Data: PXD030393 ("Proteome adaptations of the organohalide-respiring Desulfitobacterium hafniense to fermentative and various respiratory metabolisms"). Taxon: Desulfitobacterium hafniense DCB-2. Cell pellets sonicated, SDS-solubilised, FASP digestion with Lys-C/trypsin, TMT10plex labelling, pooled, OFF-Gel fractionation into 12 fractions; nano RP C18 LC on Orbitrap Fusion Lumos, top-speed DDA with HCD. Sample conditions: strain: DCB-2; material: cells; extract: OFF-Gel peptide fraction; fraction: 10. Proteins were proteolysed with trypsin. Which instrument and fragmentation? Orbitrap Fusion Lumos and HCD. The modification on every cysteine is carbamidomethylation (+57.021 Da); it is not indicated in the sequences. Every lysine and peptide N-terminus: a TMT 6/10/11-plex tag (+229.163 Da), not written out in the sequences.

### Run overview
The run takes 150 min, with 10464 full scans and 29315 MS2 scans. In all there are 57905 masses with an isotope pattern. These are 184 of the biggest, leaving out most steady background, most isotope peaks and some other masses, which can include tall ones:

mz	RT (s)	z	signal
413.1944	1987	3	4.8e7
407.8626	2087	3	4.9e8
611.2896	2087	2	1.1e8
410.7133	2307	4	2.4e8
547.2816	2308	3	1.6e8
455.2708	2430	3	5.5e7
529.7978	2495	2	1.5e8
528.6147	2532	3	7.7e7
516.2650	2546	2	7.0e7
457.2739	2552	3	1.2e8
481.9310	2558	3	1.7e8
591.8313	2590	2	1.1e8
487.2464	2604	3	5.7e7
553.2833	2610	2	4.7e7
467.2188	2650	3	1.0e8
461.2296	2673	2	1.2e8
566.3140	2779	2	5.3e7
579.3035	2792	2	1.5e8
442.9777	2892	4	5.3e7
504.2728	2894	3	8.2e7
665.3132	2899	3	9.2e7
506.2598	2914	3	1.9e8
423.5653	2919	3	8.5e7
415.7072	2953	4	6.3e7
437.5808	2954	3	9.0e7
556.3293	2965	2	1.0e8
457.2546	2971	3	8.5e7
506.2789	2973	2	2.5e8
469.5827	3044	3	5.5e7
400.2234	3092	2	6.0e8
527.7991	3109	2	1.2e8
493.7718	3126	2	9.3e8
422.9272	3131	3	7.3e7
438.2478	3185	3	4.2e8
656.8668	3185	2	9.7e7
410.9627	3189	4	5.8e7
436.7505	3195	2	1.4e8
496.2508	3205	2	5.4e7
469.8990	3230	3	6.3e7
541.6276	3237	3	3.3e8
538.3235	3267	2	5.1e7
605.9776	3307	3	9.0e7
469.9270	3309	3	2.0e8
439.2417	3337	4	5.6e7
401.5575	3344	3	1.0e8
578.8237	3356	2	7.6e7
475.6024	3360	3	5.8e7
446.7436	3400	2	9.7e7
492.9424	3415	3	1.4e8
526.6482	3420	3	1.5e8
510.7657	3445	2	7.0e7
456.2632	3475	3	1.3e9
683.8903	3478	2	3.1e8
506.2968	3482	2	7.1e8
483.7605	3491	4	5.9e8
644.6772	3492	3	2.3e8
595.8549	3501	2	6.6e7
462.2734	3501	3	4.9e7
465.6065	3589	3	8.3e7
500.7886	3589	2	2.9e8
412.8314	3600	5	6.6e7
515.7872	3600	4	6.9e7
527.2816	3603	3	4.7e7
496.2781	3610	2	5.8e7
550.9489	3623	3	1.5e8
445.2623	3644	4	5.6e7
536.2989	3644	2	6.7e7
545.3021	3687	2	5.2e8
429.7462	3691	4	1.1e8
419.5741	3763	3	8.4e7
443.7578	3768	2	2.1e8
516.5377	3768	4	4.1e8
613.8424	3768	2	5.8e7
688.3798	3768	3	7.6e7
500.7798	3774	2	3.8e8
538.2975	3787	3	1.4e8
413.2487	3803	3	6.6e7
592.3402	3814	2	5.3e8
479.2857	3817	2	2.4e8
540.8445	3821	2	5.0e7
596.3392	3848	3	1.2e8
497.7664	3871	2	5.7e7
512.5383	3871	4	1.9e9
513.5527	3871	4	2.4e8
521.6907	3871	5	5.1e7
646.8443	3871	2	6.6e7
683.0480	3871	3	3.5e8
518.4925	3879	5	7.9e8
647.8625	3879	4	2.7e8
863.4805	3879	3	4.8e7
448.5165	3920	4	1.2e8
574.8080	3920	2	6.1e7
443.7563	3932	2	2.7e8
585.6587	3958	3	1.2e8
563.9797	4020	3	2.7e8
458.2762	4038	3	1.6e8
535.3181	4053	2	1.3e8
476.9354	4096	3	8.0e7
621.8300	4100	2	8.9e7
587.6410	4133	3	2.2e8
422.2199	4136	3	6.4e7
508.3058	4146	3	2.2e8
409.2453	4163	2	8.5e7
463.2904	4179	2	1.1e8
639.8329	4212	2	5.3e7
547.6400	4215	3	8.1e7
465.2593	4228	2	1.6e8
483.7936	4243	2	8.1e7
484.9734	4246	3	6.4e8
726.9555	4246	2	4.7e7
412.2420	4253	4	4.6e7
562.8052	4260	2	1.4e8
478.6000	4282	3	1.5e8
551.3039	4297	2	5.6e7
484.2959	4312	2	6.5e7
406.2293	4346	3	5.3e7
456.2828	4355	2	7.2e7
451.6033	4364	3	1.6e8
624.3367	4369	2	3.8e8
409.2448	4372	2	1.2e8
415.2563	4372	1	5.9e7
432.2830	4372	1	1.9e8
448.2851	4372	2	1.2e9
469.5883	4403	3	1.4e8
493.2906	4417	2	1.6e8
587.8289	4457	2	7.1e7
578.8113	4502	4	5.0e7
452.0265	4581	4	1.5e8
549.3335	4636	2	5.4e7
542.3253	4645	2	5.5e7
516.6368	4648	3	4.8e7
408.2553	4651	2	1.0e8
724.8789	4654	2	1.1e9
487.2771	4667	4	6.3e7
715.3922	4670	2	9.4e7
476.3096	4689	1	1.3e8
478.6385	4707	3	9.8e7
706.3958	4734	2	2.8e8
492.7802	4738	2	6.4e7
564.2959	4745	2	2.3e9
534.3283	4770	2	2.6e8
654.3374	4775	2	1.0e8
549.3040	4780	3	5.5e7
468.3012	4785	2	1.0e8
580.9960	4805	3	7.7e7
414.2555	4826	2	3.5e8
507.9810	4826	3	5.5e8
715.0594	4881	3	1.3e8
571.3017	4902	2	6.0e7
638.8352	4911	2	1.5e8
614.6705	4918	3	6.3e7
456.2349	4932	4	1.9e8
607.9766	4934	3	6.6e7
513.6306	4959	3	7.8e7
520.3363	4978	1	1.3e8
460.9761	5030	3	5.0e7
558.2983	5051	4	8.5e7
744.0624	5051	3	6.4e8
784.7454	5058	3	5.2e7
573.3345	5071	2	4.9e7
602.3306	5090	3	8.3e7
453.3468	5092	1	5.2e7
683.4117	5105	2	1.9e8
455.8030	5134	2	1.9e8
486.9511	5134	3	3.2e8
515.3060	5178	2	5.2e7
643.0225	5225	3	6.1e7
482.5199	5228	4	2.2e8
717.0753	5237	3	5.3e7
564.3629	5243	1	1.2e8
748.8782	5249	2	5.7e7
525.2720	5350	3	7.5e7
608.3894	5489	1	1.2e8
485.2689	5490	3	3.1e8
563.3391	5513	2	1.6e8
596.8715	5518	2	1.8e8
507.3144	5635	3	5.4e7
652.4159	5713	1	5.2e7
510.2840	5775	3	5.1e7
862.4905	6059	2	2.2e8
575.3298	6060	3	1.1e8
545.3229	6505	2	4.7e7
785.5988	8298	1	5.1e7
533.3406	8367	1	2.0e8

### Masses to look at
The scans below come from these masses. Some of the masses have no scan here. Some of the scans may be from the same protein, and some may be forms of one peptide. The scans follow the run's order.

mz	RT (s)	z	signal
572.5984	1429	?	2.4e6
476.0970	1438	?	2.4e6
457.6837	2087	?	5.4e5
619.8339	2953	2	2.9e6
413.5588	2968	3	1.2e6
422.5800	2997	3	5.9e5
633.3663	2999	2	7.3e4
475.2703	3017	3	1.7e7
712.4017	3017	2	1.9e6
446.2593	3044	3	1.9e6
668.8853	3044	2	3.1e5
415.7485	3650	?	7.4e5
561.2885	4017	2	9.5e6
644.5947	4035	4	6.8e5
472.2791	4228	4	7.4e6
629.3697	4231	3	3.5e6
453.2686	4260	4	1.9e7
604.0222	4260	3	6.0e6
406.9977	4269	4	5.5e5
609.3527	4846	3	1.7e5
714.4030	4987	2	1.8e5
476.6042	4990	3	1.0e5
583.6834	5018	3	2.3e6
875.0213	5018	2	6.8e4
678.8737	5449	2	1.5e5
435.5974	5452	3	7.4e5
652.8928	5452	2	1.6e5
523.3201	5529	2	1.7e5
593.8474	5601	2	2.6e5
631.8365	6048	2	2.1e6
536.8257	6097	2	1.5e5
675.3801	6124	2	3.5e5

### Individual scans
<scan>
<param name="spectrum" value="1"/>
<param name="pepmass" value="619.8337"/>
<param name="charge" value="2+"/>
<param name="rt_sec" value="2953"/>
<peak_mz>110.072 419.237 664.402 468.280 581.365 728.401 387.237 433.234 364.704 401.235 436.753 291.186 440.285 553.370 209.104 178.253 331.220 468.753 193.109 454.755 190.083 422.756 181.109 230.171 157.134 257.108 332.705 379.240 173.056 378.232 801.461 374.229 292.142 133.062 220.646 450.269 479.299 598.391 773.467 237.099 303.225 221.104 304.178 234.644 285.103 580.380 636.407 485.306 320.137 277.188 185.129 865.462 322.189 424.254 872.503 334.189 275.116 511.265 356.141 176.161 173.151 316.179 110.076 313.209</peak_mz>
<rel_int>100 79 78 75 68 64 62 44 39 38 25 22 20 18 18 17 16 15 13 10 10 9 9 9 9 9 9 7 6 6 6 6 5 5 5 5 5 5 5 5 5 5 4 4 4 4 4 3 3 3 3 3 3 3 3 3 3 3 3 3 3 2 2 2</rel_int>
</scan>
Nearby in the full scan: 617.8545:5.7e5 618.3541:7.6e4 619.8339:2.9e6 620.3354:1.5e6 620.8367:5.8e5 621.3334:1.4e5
Proposed sequence: THLM(ox)HAIGN
Match confidence: 0.99
Peak assignments: {"110.072": "Imm-H", "133.062": "y1", "157.134": "internal AI-CO", "173.056": "y2-NH3", "181.109": "internal HA-CO", "185.129": "internal AI", "190.083": "y2", "209.104": "internal HA", "230.171": "tag ion", "257.108": "internal M(ox)H-CO", "285.103": "internal M(ox)H", "303.225": "a1", "322.189": "internal HAI", "331.220": "b1", "356.141": "internal M(ox)HA", "364.704": "b4++", "433.234": "b5++", "440.285": "a2", "450.269": "b2-H2O", "468.280": "b2", "468.753": "b6++", "511.265": "y5", "553.370": "a3", "581.365": "b3", "664.402": "b4-CH4SO", "728.401": "b4", "801.461": "b5-CH4SO", "865.462": "b5", "872.503": "b6-CH4SO"}

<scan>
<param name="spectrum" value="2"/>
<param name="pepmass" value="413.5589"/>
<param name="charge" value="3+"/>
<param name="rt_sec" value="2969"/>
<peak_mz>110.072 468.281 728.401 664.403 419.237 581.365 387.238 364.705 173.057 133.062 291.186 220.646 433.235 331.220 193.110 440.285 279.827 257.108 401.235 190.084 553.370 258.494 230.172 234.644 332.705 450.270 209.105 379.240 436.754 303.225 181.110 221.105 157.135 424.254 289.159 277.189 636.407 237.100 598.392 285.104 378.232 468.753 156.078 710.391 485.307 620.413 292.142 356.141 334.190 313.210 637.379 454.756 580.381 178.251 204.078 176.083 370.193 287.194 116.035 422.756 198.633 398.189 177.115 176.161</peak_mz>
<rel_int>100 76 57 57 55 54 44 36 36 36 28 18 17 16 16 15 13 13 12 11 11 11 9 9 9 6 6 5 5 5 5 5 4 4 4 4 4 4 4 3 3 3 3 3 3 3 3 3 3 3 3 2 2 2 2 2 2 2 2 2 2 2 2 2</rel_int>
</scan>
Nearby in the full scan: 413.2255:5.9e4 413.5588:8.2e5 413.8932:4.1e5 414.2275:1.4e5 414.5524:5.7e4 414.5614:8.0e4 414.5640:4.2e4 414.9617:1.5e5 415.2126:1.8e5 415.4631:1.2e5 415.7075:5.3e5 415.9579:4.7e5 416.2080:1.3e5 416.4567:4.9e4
The same neutral mass as scan 1, in a different charge state and at about the same time. The peaks in common include that scan's b2, b3, b4, b4++, b5++, b6++, y1 and y2.
Proposed sequence: THLM(ox)HAIGN
Match confidence: 0.99
Peak assignments: {"110.072": "Imm-H", "116.035": "y1-NH3", "133.062": "y1", "173.057": "y2-NH3", "181.110": "internal HA-CO", "190.084": "y2", "209.105": "internal HA", "230.172": "tag ion", "234.644": "b2++", "257.108": "internal M(ox)H-CO", "285.104": "internal M(ox)H", "291.186": "b3++", "303.225": "a1", "331.220": "b1", "356.141": "internal M(ox)HA", "364.705": "b4++", "398.189": "internal HLM(ox)", "433.235": "b5++", "440.285": "a2", "450.270": "b2-H2O", "468.281": "b2", "468.753": "b6++", "553.370": "a3", "581.365": "b3", "664.403": "b4-CH4SO", "710.391": "b4-H2O", "728.401": "b4"}

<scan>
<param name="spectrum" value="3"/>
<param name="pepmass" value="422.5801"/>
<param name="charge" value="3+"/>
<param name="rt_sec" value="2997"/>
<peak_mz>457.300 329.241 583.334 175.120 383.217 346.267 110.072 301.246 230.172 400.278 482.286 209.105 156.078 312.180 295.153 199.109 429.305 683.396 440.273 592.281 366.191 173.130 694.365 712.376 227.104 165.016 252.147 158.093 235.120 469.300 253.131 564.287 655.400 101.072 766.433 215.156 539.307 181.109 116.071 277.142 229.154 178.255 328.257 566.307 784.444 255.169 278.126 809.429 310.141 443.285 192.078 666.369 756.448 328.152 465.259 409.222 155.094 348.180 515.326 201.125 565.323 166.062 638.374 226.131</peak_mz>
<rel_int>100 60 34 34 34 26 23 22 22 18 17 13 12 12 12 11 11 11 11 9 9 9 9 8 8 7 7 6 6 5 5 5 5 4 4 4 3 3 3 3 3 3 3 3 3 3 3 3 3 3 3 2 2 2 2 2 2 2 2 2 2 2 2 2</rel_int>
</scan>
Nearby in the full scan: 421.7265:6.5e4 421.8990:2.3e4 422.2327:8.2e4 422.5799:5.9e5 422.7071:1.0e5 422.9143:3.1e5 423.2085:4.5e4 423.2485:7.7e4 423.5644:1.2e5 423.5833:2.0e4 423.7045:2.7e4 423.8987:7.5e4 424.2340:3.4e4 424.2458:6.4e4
Proposed sequence: VQPETVAHR
Match confidence: 0.99
Peak assignments: {"101.072": "Imm-Q", "110.072": "Imm-H", "158.093": "y1-NH3", "173.130": "internal TV-CO", "175.120": "y1", "181.109": "internal AH-CO", "199.109": "internal PE-CO", "201.125": "internal TV", "209.105": "internal AH", "227.104": "internal PE", "230.172": "tag ion", "295.153": "y2-NH3", "301.246": "a1", "310.141": "internal PET-H2O", "312.180": "y2", "328.152": "internal PET", "329.241": "b1", "348.180": "y6-NH3++", "366.191": "y3-NH3", "383.217": "y3", "409.222": "internal TVAH", "429.305": "a2", "440.273": "b2-NH3", "457.300": "b2", "465.259": "y4-NH3", "482.286": "y4", "565.323": "y5-H2O", "566.307": "y5-NH3", "583.334": "y5", "655.400": "a4", "666.369": "b4-NH3", "683.396": "b4", "694.365": "y6-H2O", "712.376": "y6", "756.448": "a5", "766.433": "b5-H2O", "784.444": "b5", "809.429": "y7"}

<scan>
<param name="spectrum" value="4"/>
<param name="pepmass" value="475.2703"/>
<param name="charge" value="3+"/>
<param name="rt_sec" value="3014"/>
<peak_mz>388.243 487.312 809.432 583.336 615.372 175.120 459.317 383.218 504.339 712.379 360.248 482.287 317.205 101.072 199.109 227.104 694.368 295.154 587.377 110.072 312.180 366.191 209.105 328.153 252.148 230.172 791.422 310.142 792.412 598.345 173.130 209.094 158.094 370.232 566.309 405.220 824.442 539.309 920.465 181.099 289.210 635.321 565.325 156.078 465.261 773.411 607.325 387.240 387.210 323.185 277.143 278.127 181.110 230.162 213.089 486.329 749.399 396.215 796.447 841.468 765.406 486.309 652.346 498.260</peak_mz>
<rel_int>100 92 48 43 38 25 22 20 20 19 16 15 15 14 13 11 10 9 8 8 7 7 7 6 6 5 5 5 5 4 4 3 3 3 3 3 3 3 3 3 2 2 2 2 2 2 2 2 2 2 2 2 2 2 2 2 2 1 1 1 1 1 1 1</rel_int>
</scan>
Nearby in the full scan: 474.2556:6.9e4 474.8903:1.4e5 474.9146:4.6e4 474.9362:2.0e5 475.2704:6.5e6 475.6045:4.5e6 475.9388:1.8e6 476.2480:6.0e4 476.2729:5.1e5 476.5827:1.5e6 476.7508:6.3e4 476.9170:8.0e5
Compared with scan 3, this peptide measures about 158.07 Da heavier. The peaks in common include that scan's y1, y2, y3, y4, y5, y6 and y7. Shifted by that mass: that scan's b1 to 487.312 (b3 here), b2 to 615.372 (b4 here), b4 to 841.468 (b6 here).
Proposed sequence: SAVQPETVAHR
Match confidence: 0.99
Peak assignments: {"101.072": "Imm-Q", "110.072": "Imm-H", "158.094": "y1-NH3", "175.120": "y1", "181.110": "internal AH-CO", "199.109": "internal PE-CO", "209.094": "internal PE-H2O", "209.105": "internal AH", "227.104": "internal PE", "230.172": "tag ion", "289.210": "a1", "295.154": "y2-NH3", "310.142": "internal PET-H2O", "312.180": "y2", "317.205": "b1", "328.153": "internal PET", "360.248": "a2", "366.191": "y3-NH3", "370.232": "b2-H2O", "383.218": "y3", "388.243": "b2", "396.215": "y7-H2O++", "405.220": "y7++", "459.317": "a3", "465.261": "y4-NH3", "482.287": "y4", "487.312": "b3", "498.260": "internal PETVA", "565.325": "y5-H2O", "566.309": "y5-NH3", "583.336": "y5", "587.377": "a4", "598.345": "b4-NH3", "615.372": "b4", "635.321": "internal PETVAH", "694.368": "y6-H2O", "712.379": "y6", "791.422": "y7-H2O", "792.412": "y7-NH3", "809.432": "y7", "824.442": "b6-NH3", "841.468": "b6", "920.465": "y8-NH3"}

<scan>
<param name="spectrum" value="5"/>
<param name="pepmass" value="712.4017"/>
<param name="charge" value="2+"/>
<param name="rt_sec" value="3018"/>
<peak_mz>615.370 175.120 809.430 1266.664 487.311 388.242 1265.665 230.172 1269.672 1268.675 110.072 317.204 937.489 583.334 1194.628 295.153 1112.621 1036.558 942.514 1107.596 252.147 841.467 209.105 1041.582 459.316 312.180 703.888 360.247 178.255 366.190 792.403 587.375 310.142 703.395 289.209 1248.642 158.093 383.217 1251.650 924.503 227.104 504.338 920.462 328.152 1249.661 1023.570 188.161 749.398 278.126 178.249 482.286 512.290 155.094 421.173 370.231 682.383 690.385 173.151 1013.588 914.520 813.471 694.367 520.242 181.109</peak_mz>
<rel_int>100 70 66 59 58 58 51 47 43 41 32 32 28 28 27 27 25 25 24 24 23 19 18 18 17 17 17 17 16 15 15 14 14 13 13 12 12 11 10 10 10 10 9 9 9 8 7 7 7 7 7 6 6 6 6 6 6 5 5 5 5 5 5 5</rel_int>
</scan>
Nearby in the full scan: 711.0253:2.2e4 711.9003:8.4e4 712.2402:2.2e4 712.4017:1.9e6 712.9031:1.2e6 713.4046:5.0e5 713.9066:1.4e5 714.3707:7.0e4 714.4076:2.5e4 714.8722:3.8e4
The same neutral mass as scan 4, in a different charge state and at about the same time. Recurring here: scan 4's b4, b6, y1, y2, y3, y4, y5 and y7.
Proposed sequence: SAVQPETVAHR
Match confidence: 0.99
Peak assignments: {"110.072": "Imm-H", "158.093": "y1-NH3", "175.120": "y1", "181.109": "internal AH-CO", "209.105": "internal AH", "227.104": "internal PE", "230.172": "tag ion", "289.209": "a1", "295.153": "y2-NH3", "310.142": "internal PET-H2O", "312.180": "y2", "317.204": "b1", "328.152": "internal PET", "360.247": "a2", "366.190": "y3-NH3", "370.231": "b2-H2O", "383.217": "y3", "388.242": "b2", "459.316": "a3", "482.286": "y4", "487.311": "b3", "583.334": "y5", "587.375": "a4", "615.370": "b4", "694.367": "y6-H2O", "703.395": "precursor-H2O++", "703.888": "precursor-NH3++", "792.403": "y7-NH3", "809.430": "y7", "813.471": "a6", "841.467": "b6", "914.520": "a7", "920.462": "y8-NH3", "924.503": "b7-H2O", "937.489": "y8", "942.514": "b7", "1013.588": "a8", "1023.570": "b8-H2O", "1036.558": "y9", "1041.582": "b8", "1107.596": "y10", "1112.621": "b9"}

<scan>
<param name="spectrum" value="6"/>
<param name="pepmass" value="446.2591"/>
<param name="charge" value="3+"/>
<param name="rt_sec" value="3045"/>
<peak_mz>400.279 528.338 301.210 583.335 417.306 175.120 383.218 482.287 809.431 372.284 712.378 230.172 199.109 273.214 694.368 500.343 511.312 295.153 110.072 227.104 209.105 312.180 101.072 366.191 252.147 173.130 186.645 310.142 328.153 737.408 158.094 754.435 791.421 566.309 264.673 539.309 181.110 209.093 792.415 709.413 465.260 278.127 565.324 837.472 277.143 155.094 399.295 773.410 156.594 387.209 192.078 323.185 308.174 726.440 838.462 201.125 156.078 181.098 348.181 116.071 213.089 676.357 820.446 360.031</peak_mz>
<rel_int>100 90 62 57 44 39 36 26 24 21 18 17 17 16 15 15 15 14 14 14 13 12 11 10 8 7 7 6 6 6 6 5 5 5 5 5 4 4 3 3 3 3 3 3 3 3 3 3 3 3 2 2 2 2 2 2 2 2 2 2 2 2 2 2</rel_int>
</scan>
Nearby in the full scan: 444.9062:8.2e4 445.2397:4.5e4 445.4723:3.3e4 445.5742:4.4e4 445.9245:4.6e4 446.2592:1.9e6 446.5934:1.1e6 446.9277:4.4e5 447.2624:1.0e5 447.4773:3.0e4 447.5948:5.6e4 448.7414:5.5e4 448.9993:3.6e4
Compared with scan 3, this peptide measures about 71.04 Da heavier. The peaks in common include that scan's y1, y2, y3, y4, y5, y6 and y7. Shifted by that mass: scan 3's b1 to 400.279 (b2 here), b2 to 528.338 (b3 here), b4 to 754.435 (b5 here).
Proposed sequence: AVQPETVAHR
Match confidence: 0.99
Peak assignments: {"101.072": "Imm-Q", "110.072": "Imm-H", "156.594": "y2++", "158.094": "y1-NH3", "173.130": "internal TV-CO", "175.120": "y1", "181.110": "internal AH-CO", "199.109": "internal PE-CO", "201.125": "internal TV", "209.093": "internal PE-H2O", "209.105": "internal AH", "227.104": "internal PE", "230.172": "tag ion", "273.214": "a1", "295.153": "y2-NH3", "301.210": "b1", "308.174": "internal VAH", "310.142": "internal PET-H2O", "312.180": "y2", "328.153": "internal PET", "348.181": "y6-NH3++", "366.191": "y3-NH3", "372.284": "a2", "383.218": "y3", "400.279": "b2", "465.260": "y4-NH3", "482.287": "y4", "500.343": "a3", "511.312": "b3-NH3", "528.338": "b3", "565.324": "y5-H2O", "566.309": "y5-NH3", "583.335": "y5", "694.368": "y6-H2O", "712.378": "y6", "726.440": "a5", "737.408": "b5-NH3", "754.435": "b5", "791.421": "y7-H2O", "809.431": "y7", "837.472": "b6-H2O", "838.462": "b6-NH3"}

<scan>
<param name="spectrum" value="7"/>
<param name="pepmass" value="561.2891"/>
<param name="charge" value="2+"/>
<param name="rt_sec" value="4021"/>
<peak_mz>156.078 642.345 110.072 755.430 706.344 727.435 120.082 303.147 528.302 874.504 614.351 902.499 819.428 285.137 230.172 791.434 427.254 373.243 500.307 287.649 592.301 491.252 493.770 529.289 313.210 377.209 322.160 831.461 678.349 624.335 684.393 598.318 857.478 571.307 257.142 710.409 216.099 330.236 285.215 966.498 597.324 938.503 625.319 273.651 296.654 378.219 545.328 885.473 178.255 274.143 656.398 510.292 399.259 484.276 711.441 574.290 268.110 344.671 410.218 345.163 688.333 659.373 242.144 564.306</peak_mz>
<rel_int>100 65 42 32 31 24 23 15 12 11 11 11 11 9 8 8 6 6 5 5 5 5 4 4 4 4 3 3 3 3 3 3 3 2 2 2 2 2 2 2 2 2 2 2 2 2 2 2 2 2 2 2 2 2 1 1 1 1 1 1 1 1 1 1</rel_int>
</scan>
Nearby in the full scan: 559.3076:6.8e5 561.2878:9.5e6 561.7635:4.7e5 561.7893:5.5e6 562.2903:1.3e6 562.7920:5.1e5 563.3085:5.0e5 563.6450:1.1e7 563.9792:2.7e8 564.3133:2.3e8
Proposed sequence: M(ox)NTNLFH
Match confidence: 0.99
Peak assignments: {"110.072": "Imm-H", "120.082": "Imm-F", "156.078": "y1", "216.099": "internal NT", "230.172": "tag ion", "285.137": "y2-H2O", "303.147": "y2", "377.209": "b1", "427.254": "b2-CH4SO", "491.252": "b2", "528.302": "b3-CH4SO", "529.289": "precursor-CH4SO++", "564.306": "a3", "574.290": "b3-H2O", "592.301": "b3", "642.345": "b4-CH4SO", "678.349": "a4", "688.333": "b4-H2O", "706.344": "b4", "755.430": "b5-CH4SO", "791.434": "a5", "819.428": "b5", "902.499": "b6-CH4SO", "938.503": "a6", "966.498": "b6"}

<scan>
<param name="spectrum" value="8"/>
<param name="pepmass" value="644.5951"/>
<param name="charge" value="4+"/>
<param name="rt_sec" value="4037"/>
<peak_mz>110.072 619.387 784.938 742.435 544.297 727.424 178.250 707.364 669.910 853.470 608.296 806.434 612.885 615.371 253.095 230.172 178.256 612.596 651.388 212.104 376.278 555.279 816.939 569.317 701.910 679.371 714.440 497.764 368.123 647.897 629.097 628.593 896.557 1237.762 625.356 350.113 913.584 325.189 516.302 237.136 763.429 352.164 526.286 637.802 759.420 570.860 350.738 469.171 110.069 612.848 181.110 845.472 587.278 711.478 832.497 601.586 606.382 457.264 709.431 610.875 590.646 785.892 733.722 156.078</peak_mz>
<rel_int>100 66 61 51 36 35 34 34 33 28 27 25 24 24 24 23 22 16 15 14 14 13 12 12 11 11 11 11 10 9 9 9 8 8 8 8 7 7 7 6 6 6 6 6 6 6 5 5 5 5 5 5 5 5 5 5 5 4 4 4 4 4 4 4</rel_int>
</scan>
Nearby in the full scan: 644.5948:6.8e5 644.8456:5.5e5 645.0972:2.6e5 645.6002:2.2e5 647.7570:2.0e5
Proposed sequence: M(ox)GSSVVHDDTPNIQGM(ox)IRK
Match confidence: 0.99
Peak assignments: {"110.072": "Imm-H", "230.172": "tag ion", "325.189": "internal PNI", "352.164": "internal VHD", "368.123": "internal HDD", "376.278": "y1", "457.264": "b3-CH4SO", "469.171": "internal HDDT", "544.297": "b4-CH4SO", "587.278": "b9++", "590.646": "y13+++", "608.296": "b4", "619.387": "y9-CH4SO++", "628.593": "precursor-CH4SO++++", "637.802": "b10++", "651.388": "y9++", "669.910": "y10-CH4SO++", "679.371": "a5", "701.910": "y10++", "707.364": "b5", "727.424": "y11-CH4SO++", "733.722": "y18+++", "742.435": "b6-CH4SO", "759.420": "y11++", "784.938": "y12-CH4SO++", "806.434": "b6", "816.939": "y12++", "832.497": "y5-NH3", "913.584": "y6-CH4SO", "1237.762": "y9-CH4SO"}

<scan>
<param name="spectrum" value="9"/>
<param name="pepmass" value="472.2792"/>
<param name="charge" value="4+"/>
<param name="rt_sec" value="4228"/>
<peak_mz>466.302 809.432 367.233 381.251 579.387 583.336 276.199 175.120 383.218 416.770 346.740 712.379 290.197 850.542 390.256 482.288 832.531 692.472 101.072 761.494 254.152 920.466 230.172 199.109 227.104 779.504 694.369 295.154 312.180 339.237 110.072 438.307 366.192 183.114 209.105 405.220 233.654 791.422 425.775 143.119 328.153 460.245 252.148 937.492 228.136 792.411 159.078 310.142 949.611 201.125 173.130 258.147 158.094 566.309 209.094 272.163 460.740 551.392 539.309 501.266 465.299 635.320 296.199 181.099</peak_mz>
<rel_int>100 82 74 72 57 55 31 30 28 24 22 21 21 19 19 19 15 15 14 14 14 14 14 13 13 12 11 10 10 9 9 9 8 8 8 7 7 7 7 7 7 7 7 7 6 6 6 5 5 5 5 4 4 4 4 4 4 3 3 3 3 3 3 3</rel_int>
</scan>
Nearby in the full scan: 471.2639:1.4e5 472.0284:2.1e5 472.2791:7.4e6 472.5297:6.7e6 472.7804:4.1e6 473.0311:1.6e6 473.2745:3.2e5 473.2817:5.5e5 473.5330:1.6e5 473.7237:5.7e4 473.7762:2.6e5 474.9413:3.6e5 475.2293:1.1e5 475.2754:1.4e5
Against scan 4, this peptide measures about 462.30 Da heavier. Recurring here: that scan's y1, y2, y3, y4, y5, y6, y7 and y7++. Moved by the same mass: that scan's b1 to 779.504 (b5 here), b2 to 850.542 (b6 here), b3 to 949.611 (b7 here).
Proposed sequence: HVILSAVQPETVAHR
Match confidence: 0.99
Peak assignments: {"101.072": "Imm-Q", "110.072": "Imm-H", "158.094": "y1-NH3", "159.078": "internal SA", "173.130": "internal LS-CO", "175.120": "y1", "183.114": "internal LS-H2O", "199.109": "internal PE-CO", "201.125": "internal LS", "209.094": "internal PE-H2O", "209.105": "internal AH", "227.104": "internal PE", "228.136": "internal VQ", "230.172": "tag ion", "233.654": "b2++", "254.152": "internal LSA-H2O", "258.147": "internal SAV", "272.163": "internal LSA", "290.197": "b3++", "295.154": "y2-NH3", "310.142": "internal PET-H2O", "312.180": "y2", "328.153": "internal PET", "339.237": "a1", "346.740": "b4++", "366.192": "y3-NH3", "367.233": "b1", "381.251": "b5-H2O++", "383.218": "y3", "390.256": "b5++", "405.220": "y7++", "416.770": "b6-H2O++", "425.775": "b6++", "438.307": "a2", "460.245": "y8-H2O++", "460.740": "y8-NH3++", "466.302": "b2", "482.288": "y4", "551.392": "a3", "566.309": "y5-NH3", "579.387": "b3", "583.336": "y5", "635.320": "internal PETVAH", "692.472": "b4", "694.369": "y6-H2O", "712.379": "y6", "761.494": "b5-H2O", "779.504": "b5", "791.422": "y7-H2O", "792.411": "y7-NH3", "809.432": "y7", "832.531": "b6-H2O", "850.542": "b6", "920.466": "y8-NH3", "937.492": "y8", "949.611": "b7"}

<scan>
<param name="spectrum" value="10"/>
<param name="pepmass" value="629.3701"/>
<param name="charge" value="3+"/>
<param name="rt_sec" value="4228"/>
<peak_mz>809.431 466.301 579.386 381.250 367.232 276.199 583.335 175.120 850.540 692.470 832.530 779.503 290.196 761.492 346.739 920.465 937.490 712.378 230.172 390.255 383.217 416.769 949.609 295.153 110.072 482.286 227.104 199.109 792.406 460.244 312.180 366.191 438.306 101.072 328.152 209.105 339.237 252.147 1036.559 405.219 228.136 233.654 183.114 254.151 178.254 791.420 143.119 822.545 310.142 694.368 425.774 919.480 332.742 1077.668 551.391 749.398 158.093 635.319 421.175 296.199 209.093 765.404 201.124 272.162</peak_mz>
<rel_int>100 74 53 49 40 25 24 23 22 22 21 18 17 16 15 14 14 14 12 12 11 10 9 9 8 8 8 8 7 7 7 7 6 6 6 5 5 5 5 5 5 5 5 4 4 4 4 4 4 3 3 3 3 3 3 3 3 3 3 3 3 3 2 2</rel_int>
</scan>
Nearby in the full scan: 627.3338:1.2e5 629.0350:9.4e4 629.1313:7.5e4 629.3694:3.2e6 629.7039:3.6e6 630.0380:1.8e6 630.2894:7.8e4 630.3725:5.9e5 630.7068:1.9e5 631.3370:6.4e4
Same neutral mass as scan 9, in a different charge state and at about the same time. Recurring here: scan 9's y2, y3, y4, y5, y6, y7, y7++ and y8.
Proposed sequence: HVILSAVQPETVAHR
Match confidence: 0.99
Peak assignments: {"101.072": "Imm-Q", "110.072": "Imm-H", "158.093": "y1-NH3", "175.120": "y1", "183.114": "internal LS-H2O", "199.109": "internal PE-CO", "201.124": "internal LS", "209.093": "internal PE-H2O", "209.105": "internal AH", "227.104": "internal PE", "228.136": "internal VQ", "230.172": "tag ion", "233.654": "b2++", "254.151": "internal LSA-H2O", "272.162": "internal LSA", "290.196": "b3++", "295.153": "y2-NH3", "310.142": "internal PET-H2O", "312.180": "y2", "328.152": "internal PET", "339.237": "a1", "346.739": "b4++", "366.191": "y3-NH3", "367.232": "b1", "381.250": "b5-H2O++", "383.217": "y3", "390.255": "b5++", "405.219": "y7++", "416.769": "b6-H2O++", "425.774": "b6++", "438.306": "a2", "460.244": "y8-H2O++", "466.301": "b2", "482.286": "y4", "551.391": "a3", "579.386": "b3", "583.335": "y5", "635.319": "internal PETVAH", "692.470": "b4", "694.368": "y6-H2O", "712.378": "y6", "761.492": "b5-H2O", "779.503": "b5", "791.420": "y7-H2O", "792.406": "y7-NH3", "809.431": "y7", "822.545": "a6", "832.530": "b6-H2O", "850.540": "b6", "919.480": "y8-H2O", "920.465": "y8-NH3", "937.490": "y8", "949.609": "b7", "1036.559": "y9", "1077.668": "b8"}

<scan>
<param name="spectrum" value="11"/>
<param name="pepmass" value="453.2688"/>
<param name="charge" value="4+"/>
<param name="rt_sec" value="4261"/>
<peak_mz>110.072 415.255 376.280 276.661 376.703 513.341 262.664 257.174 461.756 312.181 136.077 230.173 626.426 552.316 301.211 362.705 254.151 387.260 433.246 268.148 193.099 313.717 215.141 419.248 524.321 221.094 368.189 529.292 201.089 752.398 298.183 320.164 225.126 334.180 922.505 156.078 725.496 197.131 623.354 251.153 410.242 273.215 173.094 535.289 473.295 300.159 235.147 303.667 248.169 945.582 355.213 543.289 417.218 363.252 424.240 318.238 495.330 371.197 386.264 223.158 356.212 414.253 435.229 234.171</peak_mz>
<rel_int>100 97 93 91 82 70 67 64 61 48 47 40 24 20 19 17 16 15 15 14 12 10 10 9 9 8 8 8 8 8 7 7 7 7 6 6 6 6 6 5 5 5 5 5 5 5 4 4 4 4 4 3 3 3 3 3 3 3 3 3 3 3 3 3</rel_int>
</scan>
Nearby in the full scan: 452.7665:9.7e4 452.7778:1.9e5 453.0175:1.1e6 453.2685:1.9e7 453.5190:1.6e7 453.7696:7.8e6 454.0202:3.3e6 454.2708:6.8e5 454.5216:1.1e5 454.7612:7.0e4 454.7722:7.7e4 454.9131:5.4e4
Proposed sequence: ANHAEIGYVLHK
Match confidence: 0.99
Peak assignments: {"110.072": "Imm-H", "136.077": "Imm-Y", "173.094": "internal AE-CO", "193.099": "internal GY-CO", "201.089": "internal AE", "221.094": "internal GY", "223.158": "internal LH-CO", "230.173": "tag ion", "251.153": "internal LH", "257.174": "y2++", "268.148": "b3-NH3++", "273.215": "a1", "276.661": "b3++", "300.159": "internal EIG", "301.211": "b1", "303.667": "b4-NH3++", "312.181": "b4++", "313.717": "y3++", "320.164": "internal GYV", "334.180": "internal IGY", "363.252": "y4++", "368.189": "b5-NH3++", "371.197": "internal AEIG", "376.280": "y1", "376.703": "b5++", "387.260": "a2", "415.255": "b2", "424.240": "b6-H2O++", "433.246": "b6++", "461.756": "b7++", "473.295": "y6++", "495.330": "y2-H2O", "513.341": "y2", "524.321": "a3", "535.289": "b3-NH3", "543.289": "b8++", "552.316": "b3", "623.354": "b4", "626.426": "y3", "725.496": "y4", "752.398": "b5", "922.505": "b7", "945.582": "y6"}

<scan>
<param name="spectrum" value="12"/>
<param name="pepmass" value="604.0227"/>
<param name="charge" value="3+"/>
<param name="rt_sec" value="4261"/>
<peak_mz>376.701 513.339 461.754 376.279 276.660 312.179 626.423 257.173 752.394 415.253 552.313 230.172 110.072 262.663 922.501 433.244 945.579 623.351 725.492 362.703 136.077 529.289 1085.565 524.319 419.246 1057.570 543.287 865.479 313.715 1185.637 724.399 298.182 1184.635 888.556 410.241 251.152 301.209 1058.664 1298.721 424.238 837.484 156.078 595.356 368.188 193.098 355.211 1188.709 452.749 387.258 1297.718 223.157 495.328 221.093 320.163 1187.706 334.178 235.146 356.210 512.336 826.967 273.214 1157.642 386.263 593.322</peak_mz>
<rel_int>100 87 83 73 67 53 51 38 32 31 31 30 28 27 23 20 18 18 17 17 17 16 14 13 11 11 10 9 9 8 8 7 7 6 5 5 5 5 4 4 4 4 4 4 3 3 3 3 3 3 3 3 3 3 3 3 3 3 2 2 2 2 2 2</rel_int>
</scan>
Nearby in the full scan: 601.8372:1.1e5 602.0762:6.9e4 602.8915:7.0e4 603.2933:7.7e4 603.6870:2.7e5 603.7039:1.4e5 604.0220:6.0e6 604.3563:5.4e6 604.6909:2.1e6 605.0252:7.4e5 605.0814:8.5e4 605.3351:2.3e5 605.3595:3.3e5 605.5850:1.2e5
Same neutral mass as scan 11, at another charge and at about the same time. The peaks in common include scan 11's b8++, y1, y2, y2++, y3, y3++, y4 and y6.
Proposed sequence: ANHAEIGYVLHK
Match confidence: 0.99
Peak assignments: {"110.072": "Imm-H", "136.077": "Imm-Y", "193.098": "internal GY-CO", "221.093": "internal GY", "223.157": "internal LH-CO", "230.172": "tag ion", "251.152": "internal LH", "257.173": "y2++", "273.214": "a1", "276.660": "b3++", "301.209": "b1", "312.179": "b4++", "313.715": "y3++", "320.163": "internal GYV", "334.178": "internal IGY", "368.188": "b5-NH3++", "376.279": "y1", "376.701": "b5++", "387.258": "a2", "415.253": "b2", "424.238": "b6-H2O++", "433.244": "b6++", "452.749": "b7-H2O++", "461.754": "b7++", "495.328": "y2-H2O", "513.339": "y2", "524.319": "a3", "543.287": "b8++", "552.313": "b3", "595.356": "a4", "623.351": "b4", "626.423": "y3", "724.399": "a5", "725.492": "y4", "752.394": "b5", "837.484": "a6", "865.479": "b6", "888.556": "y5", "922.501": "b7", "945.579": "y6", "1057.570": "a8", "1058.664": "y7", "1085.565": "b8", "1184.635": "b9", "1185.637": "b9 isotope", "1187.706": "y8", "1188.709": "y8 isotope", "1297.718": "b10", "1298.721": "b10 isotope"}

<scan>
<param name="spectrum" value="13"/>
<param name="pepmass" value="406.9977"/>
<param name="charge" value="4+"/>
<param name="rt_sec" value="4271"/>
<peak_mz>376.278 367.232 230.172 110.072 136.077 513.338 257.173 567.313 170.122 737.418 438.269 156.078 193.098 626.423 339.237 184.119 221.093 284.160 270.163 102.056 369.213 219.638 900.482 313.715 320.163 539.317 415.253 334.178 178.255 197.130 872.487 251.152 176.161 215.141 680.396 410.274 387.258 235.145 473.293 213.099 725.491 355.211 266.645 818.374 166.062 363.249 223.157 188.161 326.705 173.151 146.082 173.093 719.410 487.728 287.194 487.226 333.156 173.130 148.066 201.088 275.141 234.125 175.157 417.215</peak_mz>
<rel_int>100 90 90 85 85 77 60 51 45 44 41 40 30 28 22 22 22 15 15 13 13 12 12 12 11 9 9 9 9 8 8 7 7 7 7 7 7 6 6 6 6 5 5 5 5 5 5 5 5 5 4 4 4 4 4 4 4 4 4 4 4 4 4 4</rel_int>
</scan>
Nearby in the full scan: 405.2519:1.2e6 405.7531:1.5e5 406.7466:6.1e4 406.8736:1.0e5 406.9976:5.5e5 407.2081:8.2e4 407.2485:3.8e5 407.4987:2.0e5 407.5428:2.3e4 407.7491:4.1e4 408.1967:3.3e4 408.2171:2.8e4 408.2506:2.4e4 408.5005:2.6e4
Relative to scan 11, the neutral mass is about 185.08 Da lighter. The peaks in common include scan 11's y1, y2, y2++, y3, y3++, y4, y4++ and y6++. Moved by the same mass, divided by the ion's charge: scan 11's b3 to 367.232 (b1 here), b3++ to 184.119 (b1++ here), b4 to 438.269 (b2 here), b4++ to 219.638 (b2++ here), b5 to 567.313 (b3 here).
Proposed sequence: HAEIGYVLHK
Match confidence: 0.99
Peak assignments: {"102.056": "Imm-E", "110.072": "Imm-H", "136.077": "Imm-Y", "173.093": "internal AE-CO", "184.119": "b1++", "193.098": "internal GY-CO", "201.088": "internal AE", "219.638": "b2++", "221.093": "internal GY", "223.157": "internal LH-CO", "230.172": "tag ion", "251.152": "internal LH", "257.173": "y2++", "284.160": "b3++", "313.715": "y3++", "320.163": "internal GYV", "334.178": "internal IGY", "339.237": "a1", "363.249": "y4++", "367.232": "b1", "369.213": "b5++", "376.278": "y1", "410.274": "a2", "438.269": "b2", "473.293": "y6++", "513.338": "y2", "539.317": "a3", "567.313": "b3", "626.423": "y3", "680.396": "b4", "719.410": "b5-H2O", "725.491": "y4", "737.418": "b5", "872.487": "a6", "900.482": "b6"}

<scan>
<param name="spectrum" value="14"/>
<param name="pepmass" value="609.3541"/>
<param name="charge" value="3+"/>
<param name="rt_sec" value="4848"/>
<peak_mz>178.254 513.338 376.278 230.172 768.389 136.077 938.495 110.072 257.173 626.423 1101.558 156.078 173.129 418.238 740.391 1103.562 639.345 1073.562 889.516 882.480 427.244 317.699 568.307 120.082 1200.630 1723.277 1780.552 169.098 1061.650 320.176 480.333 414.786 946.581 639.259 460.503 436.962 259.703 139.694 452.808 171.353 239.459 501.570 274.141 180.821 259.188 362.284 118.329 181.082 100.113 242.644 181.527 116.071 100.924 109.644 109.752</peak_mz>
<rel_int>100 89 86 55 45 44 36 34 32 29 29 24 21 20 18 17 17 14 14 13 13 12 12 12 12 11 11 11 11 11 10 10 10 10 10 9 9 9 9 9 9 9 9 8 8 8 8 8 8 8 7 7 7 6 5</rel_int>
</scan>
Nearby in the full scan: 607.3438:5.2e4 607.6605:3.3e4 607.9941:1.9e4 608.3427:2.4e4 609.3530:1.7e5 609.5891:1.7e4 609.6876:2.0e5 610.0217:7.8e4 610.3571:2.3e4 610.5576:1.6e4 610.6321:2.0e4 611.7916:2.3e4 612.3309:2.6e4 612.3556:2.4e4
Against scan 12, the neutral mass is about 15.99 Da heavier. Recurring here: that scan's y1, y2, y2++ and y3. Shifted by that mass, divided by the ion's charge: that scan's b3 to 568.307, b4 to 639.345, b4++ to 320.176, b5 to 768.389, b7 to 938.495.
Proposed sequence: ANH(ox)AEIGYVLHK
Match confidence: 0.70
Not ruled out: another sequence or form - 0.30
Peak assignments: {"110.072": "Imm-H", "136.077": "Imm-Y", "230.172": "tag ion", "257.173": "y2++", "320.176": "b4++", "376.278": "y1", "513.338": "y2", "568.307": "b3", "626.423": "y3", "639.345": "b4", "740.391": "a5", "768.389": "b5", "938.495": "b7", "1073.562": "a8", "1101.558": "b8", "1200.630": "b9"}

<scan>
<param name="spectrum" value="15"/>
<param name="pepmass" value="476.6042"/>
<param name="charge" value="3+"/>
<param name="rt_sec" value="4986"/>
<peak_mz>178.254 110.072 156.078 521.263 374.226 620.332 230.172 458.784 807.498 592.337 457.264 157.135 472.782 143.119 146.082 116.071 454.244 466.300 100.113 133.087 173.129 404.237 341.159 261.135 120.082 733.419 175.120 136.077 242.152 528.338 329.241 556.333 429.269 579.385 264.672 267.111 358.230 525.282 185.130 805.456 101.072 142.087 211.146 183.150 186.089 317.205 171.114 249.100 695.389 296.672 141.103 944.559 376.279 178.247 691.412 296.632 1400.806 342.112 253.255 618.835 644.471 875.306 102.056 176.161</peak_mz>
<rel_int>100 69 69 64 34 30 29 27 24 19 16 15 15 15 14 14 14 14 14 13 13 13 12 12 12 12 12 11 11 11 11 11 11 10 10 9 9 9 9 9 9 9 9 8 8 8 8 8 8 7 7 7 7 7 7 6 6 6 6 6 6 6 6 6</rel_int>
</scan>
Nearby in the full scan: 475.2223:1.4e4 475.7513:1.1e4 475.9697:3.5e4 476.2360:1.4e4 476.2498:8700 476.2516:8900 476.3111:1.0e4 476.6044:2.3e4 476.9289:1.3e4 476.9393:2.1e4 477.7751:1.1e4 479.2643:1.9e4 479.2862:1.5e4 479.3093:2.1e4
Proposed sequence: SGM(ox)VIAVAIGQH
Match confidence: 0.99
Peak assignments: {"101.072": "Imm-Q", "110.072": "Imm-H", "156.078": "y1", "230.172": "tag ion", "242.152": "internal AVA", "267.111": "y2-NH3", "317.205": "b1", "341.159": "y3", "374.226": "b2", "454.244": "y4", "457.264": "b3-CH4SO", "521.263": "b3", "525.282": "y5", "556.333": "b4-CH4SO", "592.337": "a4", "620.332": "b4", "695.389": "y7", "733.419": "b5"}

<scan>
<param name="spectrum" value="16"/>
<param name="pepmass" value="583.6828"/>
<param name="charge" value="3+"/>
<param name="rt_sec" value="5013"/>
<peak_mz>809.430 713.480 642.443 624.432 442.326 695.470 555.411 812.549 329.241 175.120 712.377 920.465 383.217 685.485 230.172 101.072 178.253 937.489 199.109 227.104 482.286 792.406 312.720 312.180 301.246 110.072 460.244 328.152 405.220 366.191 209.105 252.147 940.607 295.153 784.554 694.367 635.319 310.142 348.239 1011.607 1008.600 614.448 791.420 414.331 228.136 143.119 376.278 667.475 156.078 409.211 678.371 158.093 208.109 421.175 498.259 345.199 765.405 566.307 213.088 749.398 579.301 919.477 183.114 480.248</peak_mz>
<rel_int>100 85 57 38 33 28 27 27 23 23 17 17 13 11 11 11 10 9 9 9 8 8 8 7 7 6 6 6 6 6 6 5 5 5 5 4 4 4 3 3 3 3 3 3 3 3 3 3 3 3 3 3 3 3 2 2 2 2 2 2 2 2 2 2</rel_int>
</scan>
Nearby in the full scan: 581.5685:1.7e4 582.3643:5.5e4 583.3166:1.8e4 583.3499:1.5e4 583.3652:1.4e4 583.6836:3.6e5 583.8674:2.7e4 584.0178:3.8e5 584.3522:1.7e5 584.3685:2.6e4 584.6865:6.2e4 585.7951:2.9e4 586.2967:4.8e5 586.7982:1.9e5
Relative to scan 9, this peptide measures about 137.06 Da lighter. The peaks in common include scan 9's y1, y2, y3, y4, y6, y7, y7++ and y8. Shifted by that mass: that scan's b2 to 329.241 (b1 here), b3 to 442.326 (b2 here), b4 to 555.411 (b3 here), b5 to 642.443 (b4 here), b6 to 713.480 (b5 here).
Proposed sequence: VILSAVQPETVAHR
Match confidence: 0.99
Peak assignments: {"101.072": "Imm-Q", "110.072": "Imm-H", "158.093": "y1-NH3", "175.120": "y1", "199.109": "internal PE-CO", "209.105": "internal AH", "227.104": "internal PE", "228.136": "internal VQ", "230.172": "tag ion", "295.153": "y2-NH3", "301.246": "a1", "310.142": "internal PET-H2O", "312.180": "y2", "328.152": "internal PET", "329.241": "b1", "366.191": "y3-NH3", "383.217": "y3", "405.220": "y7++", "414.331": "a2", "442.326": "b2", "460.244": "y8-H2O++", "482.286": "y4", "498.259": "internal PETVA", "555.411": "b3", "566.307": "y5-NH3", "614.448": "a4", "624.432": "b4-H2O", "635.319": "internal PETVAH", "642.443": "b4", "685.485": "a5", "694.367": "y6-H2O", "695.470": "b5-H2O", "712.377": "y6", "713.480": "b5", "784.554": "a6", "791.420": "y7-H2O", "792.406": "y7-NH3", "809.430": "y7", "812.549": "b6", "919.477": "y8-H2O", "920.465": "y8-NH3", "937.489": "y8", "940.607": "b7"}

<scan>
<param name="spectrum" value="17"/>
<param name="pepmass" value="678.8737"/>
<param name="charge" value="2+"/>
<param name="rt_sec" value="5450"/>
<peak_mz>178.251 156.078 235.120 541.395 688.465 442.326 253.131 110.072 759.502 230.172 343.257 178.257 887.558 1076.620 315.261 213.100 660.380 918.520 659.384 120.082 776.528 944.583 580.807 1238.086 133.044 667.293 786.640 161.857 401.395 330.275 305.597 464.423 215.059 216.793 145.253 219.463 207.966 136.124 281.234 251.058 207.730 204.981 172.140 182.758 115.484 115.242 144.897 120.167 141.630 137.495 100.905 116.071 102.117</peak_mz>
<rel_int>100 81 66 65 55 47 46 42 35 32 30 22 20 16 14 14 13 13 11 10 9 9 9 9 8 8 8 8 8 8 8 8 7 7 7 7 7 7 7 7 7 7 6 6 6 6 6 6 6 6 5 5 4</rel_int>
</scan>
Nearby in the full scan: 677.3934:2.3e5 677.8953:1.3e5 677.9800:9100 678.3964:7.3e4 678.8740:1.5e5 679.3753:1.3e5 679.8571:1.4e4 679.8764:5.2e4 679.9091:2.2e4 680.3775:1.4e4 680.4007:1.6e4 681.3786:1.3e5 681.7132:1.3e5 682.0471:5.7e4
Proposed sequence: LVVFAQGCPH
Match confidence: 0.99
Peak assignments: {"110.072": "Imm-H", "120.082": "Imm-F", "133.044": "Imm-C(cam)", "156.078": "y1", "230.172": "tag ion", "235.120": "y2-H2O", "253.131": "y2", "315.261": "a1", "343.257": "b1", "442.326": "b2", "541.395": "b3", "688.465": "b4", "759.502": "b5", "887.558": "b6", "944.583": "b7"}

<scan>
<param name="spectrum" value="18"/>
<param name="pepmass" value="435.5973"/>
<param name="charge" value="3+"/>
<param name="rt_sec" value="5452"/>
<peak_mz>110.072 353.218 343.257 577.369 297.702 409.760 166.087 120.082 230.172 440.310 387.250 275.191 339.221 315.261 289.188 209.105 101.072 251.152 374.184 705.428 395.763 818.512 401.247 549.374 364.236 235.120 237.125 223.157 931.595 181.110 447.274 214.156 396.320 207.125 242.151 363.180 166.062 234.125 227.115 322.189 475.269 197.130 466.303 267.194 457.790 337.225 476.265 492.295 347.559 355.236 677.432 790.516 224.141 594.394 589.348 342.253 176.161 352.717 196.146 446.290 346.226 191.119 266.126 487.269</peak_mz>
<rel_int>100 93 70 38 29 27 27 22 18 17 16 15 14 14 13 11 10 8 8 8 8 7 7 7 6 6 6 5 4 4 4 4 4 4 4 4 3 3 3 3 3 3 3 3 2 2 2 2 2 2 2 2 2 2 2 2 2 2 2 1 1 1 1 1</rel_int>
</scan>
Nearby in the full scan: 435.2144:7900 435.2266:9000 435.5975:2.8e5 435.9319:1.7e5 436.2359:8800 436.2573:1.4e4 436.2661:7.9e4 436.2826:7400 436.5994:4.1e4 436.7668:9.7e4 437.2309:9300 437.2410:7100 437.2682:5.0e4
Proposed sequence: LPHQLLHAF
Match confidence: 0.99
Peak assignments: {"101.072": "Imm-Q", "110.072": "Imm-H", "120.082": "Imm-F", "166.087": "y1", "181.110": "internal HA-CO", "207.125": "internal PH-CO", "209.105": "internal HA", "214.156": "internal QL-CO", "223.157": "internal LH-CO", "230.172": "tag ion", "235.120": "internal PH", "237.125": "y2", "242.151": "internal QL", "251.152": "internal LH", "266.126": "internal HQ", "289.188": "b3++", "315.261": "a1", "322.189": "internal LHA", "343.257": "b1", "353.218": "b4++", "355.236": "internal QLL", "363.180": "internal PHQ", "364.236": "internal LLH", "374.184": "y3", "401.247": "b5-NH3++", "409.760": "b5++", "440.310": "b2", "457.790": "b6-NH3++", "466.303": "b6++", "476.265": "internal PHQL", "487.269": "y4", "492.295": "internal HQLL", "549.374": "a3", "577.369": "b3", "589.348": "internal PHQLL", "677.432": "a4", "705.428": "b4", "790.516": "a5", "818.512": "b5", "931.595": "b6"}

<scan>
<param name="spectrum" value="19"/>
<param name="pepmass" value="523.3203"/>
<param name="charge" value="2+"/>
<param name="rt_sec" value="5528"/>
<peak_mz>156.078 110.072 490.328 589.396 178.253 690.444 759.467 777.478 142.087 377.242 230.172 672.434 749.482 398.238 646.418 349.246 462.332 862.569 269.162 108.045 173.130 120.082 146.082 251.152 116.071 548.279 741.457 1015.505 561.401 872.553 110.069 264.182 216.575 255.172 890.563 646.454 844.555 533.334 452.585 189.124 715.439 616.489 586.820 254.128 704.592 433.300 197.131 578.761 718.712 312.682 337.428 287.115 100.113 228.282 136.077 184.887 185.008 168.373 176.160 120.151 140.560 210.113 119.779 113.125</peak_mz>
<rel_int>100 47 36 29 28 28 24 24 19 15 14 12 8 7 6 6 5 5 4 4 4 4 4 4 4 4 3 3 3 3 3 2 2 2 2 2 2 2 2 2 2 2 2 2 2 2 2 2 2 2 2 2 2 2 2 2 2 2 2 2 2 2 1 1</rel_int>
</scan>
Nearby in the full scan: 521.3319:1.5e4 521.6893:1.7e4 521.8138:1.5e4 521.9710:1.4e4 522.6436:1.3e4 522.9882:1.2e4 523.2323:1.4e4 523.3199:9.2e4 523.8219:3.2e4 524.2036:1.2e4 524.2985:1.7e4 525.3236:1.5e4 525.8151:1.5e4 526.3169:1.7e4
Proposed sequence: FLVTSIH
Match confidence: 0.98
Peak assignments: {"110.072": "Imm-H", "120.082": "Imm-F", "156.078": "y1", "230.172": "tag ion", "251.152": "y2-H2O", "269.162": "y2", "349.246": "a1", "377.242": "b1", "462.332": "a2", "490.328": "b2", "561.401": "a3", "589.396": "b3", "672.434": "b4-H2O", "690.444": "b4", "749.482": "a5", "759.467": "b5-H2O", "777.478": "b5", "862.569": "a6", "872.553": "b6-H2O", "890.563": "b6"}

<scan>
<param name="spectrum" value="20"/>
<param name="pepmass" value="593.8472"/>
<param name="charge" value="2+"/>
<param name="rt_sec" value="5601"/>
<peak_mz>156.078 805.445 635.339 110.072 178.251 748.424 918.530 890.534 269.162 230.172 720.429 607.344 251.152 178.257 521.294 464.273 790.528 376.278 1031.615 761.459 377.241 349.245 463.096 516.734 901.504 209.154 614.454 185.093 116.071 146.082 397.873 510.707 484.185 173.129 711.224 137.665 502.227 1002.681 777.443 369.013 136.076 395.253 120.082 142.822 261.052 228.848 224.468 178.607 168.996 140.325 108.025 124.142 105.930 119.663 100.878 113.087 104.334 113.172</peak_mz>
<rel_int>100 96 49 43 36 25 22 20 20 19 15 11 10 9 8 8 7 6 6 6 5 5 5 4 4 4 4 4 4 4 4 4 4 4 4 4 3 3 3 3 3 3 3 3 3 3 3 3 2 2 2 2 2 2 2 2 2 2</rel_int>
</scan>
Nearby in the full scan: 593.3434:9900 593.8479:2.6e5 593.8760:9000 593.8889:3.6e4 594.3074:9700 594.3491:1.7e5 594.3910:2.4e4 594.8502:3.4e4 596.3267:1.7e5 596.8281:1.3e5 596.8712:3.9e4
Proposed sequence: FSGNLGILH
Match confidence: 0.99
Peak assignments: {"110.072": "Imm-H", "120.082": "Imm-F", "156.078": "y1", "230.172": "tag ion", "251.152": "y2-H2O", "269.162": "y2", "349.245": "a1", "377.241": "b1", "464.273": "b2", "521.294": "b3", "607.344": "a4", "635.339": "b4", "720.429": "a5", "748.424": "b5", "805.445": "b6", "890.534": "a7", "901.504": "b7-NH3", "918.530": "b7", "1031.615": "b8"}

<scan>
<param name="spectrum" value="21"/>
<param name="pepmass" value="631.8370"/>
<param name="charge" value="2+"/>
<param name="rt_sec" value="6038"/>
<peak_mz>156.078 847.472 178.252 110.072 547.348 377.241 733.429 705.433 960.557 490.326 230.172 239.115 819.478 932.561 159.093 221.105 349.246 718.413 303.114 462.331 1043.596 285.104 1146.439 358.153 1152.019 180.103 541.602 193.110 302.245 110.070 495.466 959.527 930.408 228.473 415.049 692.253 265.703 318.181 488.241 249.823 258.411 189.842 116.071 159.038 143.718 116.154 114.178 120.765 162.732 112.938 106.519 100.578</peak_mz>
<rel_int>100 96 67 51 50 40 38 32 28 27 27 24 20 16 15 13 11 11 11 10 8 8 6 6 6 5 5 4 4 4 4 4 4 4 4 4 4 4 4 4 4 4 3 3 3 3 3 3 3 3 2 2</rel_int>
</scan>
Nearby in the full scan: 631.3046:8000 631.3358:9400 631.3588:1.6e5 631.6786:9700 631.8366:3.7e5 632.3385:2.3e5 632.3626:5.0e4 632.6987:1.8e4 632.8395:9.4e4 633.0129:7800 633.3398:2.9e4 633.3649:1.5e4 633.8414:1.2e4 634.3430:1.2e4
Proposed sequence: FIGWNLM(ox)H
Match confidence: 0.99
Peak assignments: {"110.072": "Imm-H", "156.078": "y1", "159.093": "Imm-W", "230.172": "tag ion", "239.115": "y2-CH4SO", "285.104": "y2-H2O", "303.114": "y2", "349.246": "a1", "358.153": "internal GWN", "377.241": "b1", "462.331": "a2", "490.326": "b2", "547.348": "b3", "705.433": "a4", "733.429": "b4", "819.478": "a5", "847.472": "b5", "932.561": "a6", "960.557": "b6", "1043.596": "b7-CH4SO"}

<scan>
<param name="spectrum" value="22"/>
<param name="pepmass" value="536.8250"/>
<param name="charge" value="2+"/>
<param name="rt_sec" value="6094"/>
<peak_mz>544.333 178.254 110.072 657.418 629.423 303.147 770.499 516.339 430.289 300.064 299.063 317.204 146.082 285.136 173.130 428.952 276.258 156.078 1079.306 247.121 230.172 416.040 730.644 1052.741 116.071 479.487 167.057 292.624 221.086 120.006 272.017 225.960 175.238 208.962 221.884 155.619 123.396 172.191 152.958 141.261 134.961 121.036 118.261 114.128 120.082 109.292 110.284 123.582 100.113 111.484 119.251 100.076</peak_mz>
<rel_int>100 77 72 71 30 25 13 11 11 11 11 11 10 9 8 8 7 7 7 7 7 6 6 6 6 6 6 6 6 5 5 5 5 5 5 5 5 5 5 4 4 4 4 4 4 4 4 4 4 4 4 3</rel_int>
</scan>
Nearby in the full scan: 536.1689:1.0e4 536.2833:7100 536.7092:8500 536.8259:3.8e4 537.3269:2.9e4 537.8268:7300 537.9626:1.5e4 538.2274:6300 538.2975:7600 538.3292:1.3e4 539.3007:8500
Proposed sequence: SLNIIHF
Match confidence: 0.90
Peak assignments: {"110.072": "Imm-H", "120.082": "Imm-F", "230.172": "tag ion", "285.136": "y2-H2O", "303.147": "y2", "317.204": "b1", "430.289": "b2", "516.339": "a3", "544.333": "b3", "629.423": "a4", "657.418": "b4", "770.499": "b5"}

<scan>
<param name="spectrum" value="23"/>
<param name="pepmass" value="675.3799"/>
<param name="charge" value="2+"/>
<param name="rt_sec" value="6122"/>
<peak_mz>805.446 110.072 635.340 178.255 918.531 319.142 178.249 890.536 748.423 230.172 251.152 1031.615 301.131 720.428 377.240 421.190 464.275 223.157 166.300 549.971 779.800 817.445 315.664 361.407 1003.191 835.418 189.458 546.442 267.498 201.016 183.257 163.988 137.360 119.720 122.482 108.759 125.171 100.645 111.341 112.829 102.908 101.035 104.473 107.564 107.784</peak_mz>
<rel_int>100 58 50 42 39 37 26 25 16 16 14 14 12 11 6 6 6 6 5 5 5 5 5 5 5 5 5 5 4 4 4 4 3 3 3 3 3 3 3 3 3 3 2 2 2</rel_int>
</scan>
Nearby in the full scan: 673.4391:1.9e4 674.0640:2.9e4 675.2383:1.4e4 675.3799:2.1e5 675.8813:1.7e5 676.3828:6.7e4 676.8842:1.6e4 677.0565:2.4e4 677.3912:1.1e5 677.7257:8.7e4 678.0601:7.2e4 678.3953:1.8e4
Compared with scan 20, the neutral mass is about 163.07 Da heavier. The peaks in common include that scan's b1, b2, b4, b5, b6, b7 and b8. Moved by the same mass: scan 20's y1 to 319.142 (y2 here).
Proposed sequence: FSGNLGILHY
Match confidence: 0.99
Peak assignments: {"110.072": "Imm-H", "223.157": "internal LH-CO", "230.172": "tag ion", "251.152": "internal LH", "301.131": "y2-H2O", "319.142": "y2", "377.240": "b1", "464.275": "b2", "635.340": "b4", "720.428": "a5", "748.423": "b5", "805.446": "b6", "890.536": "a7", "918.531": "b7", "1031.615": "b8"}

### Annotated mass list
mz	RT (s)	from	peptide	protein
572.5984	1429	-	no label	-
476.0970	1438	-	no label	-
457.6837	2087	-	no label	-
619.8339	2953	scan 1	THLM(ox)HAIGN	dnaA
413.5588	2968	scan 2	THLM(ox)HAIGN	dnaA
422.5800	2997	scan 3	VQPETVAHR	Dhaf_3895
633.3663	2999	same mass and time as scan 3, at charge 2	VQPETVAHR	Dhaf_3895
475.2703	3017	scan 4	SAVQPETVAHR	Dhaf_3895
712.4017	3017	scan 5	SAVQPETVAHR	Dhaf_3895
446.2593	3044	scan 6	AVQPETVAHR	Dhaf_3895
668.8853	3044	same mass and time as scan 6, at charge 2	AVQPETVAHR	Dhaf_3895
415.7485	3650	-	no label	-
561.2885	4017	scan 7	M(ox)NTNLFH	GCN5-related N-acetyltransferase (B8FS21)
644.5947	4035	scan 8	M(ox)GSSVVHDDTPNIQGM(ox)IRK	rpmD
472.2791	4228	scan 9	HVILSAVQPETVAHR	Dhaf_3895
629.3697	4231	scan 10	HVILSAVQPETVAHR	Dhaf_3895
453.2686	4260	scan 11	ANHAEIGYVLHK	GCN5-related N-acetyltransferase (B8FS21)
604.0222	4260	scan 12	ANHAEIGYVLHK	GCN5-related N-acetyltransferase (B8FS21)
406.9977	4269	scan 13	HAEIGYVLHK	GCN5-related N-acetyltransferase (B8FS21)
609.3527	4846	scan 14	ANH(ox)AEIGYVLHK (uncertain)	GCN5-related N-acetyltransferase (B8FS21), if the peptide is right
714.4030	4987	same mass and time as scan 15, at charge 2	SGM(ox)VIAVAIGQH	hflX
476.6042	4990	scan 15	SGM(ox)VIAVAIGQH	hflX
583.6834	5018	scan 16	VILSAVQPETVAHR	Dhaf_3895
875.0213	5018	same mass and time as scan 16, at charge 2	VILSAVQPETVAHR	Dhaf_3895
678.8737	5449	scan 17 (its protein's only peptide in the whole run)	LVVFAQGCPH	Anaerobic ribonucleoside-triphosphate reductase-activating protein (B8G1P4) (rests on one peptide)
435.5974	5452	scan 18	LPHQLLHAF	hflX
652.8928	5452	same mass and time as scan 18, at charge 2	LPHQLLHAF	hflX
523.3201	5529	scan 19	FLVTSIH	dnaA
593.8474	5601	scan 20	FSGNLGILH	Molybdopterin oxidoreductase (B8FWS6)
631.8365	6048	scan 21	FIGWNLM(ox)H	GCN5-related N-acetyltransferase (B8FS21)
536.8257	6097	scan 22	SLNIIHF	Molybdopterin oxidoreductase (B8FWS6)
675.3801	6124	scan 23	FSGNLGILHY	Molybdopterin oxidoreductase (B8FWS6)

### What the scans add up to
- Scans 1, 2 and 19: 2 peptides of Chromosomal replication initiator protein DnaA (dnaA, B8FXW6). These scans cover residues 80-86 and 159-167 of its 449 residues.
- Scans 3, 4, 5, 6, 9, 10 and 16: 5 peptides of Putative regulatory protein Dhaf_3895 (Dhaf_3895, B8FSC3). These scans cover residues 62-76 of its 91 residues.
- Scans 7, 11, 12, 13 and 21: 4 peptides of GCN5-related N-acetyltransferase (Dhaf_2123, B8FS21). These scans cover residues 1-7, 39-46 and 93-104 of its 179 residues. Scan 14 may belong here too.
- Scans 15 and 18: 2 peptides of GTPase HflX (hflX, B8FWD8). These scans cover residues 58-69 and 429-437 of its 530 residues.
- Scans 20, 22 and 23: 3 peptides of Molybdopterin oxidoreductase (Dhaf_4573, B8FWS6). These scans cover residues 110-119 and 357-363 of its 677 residues.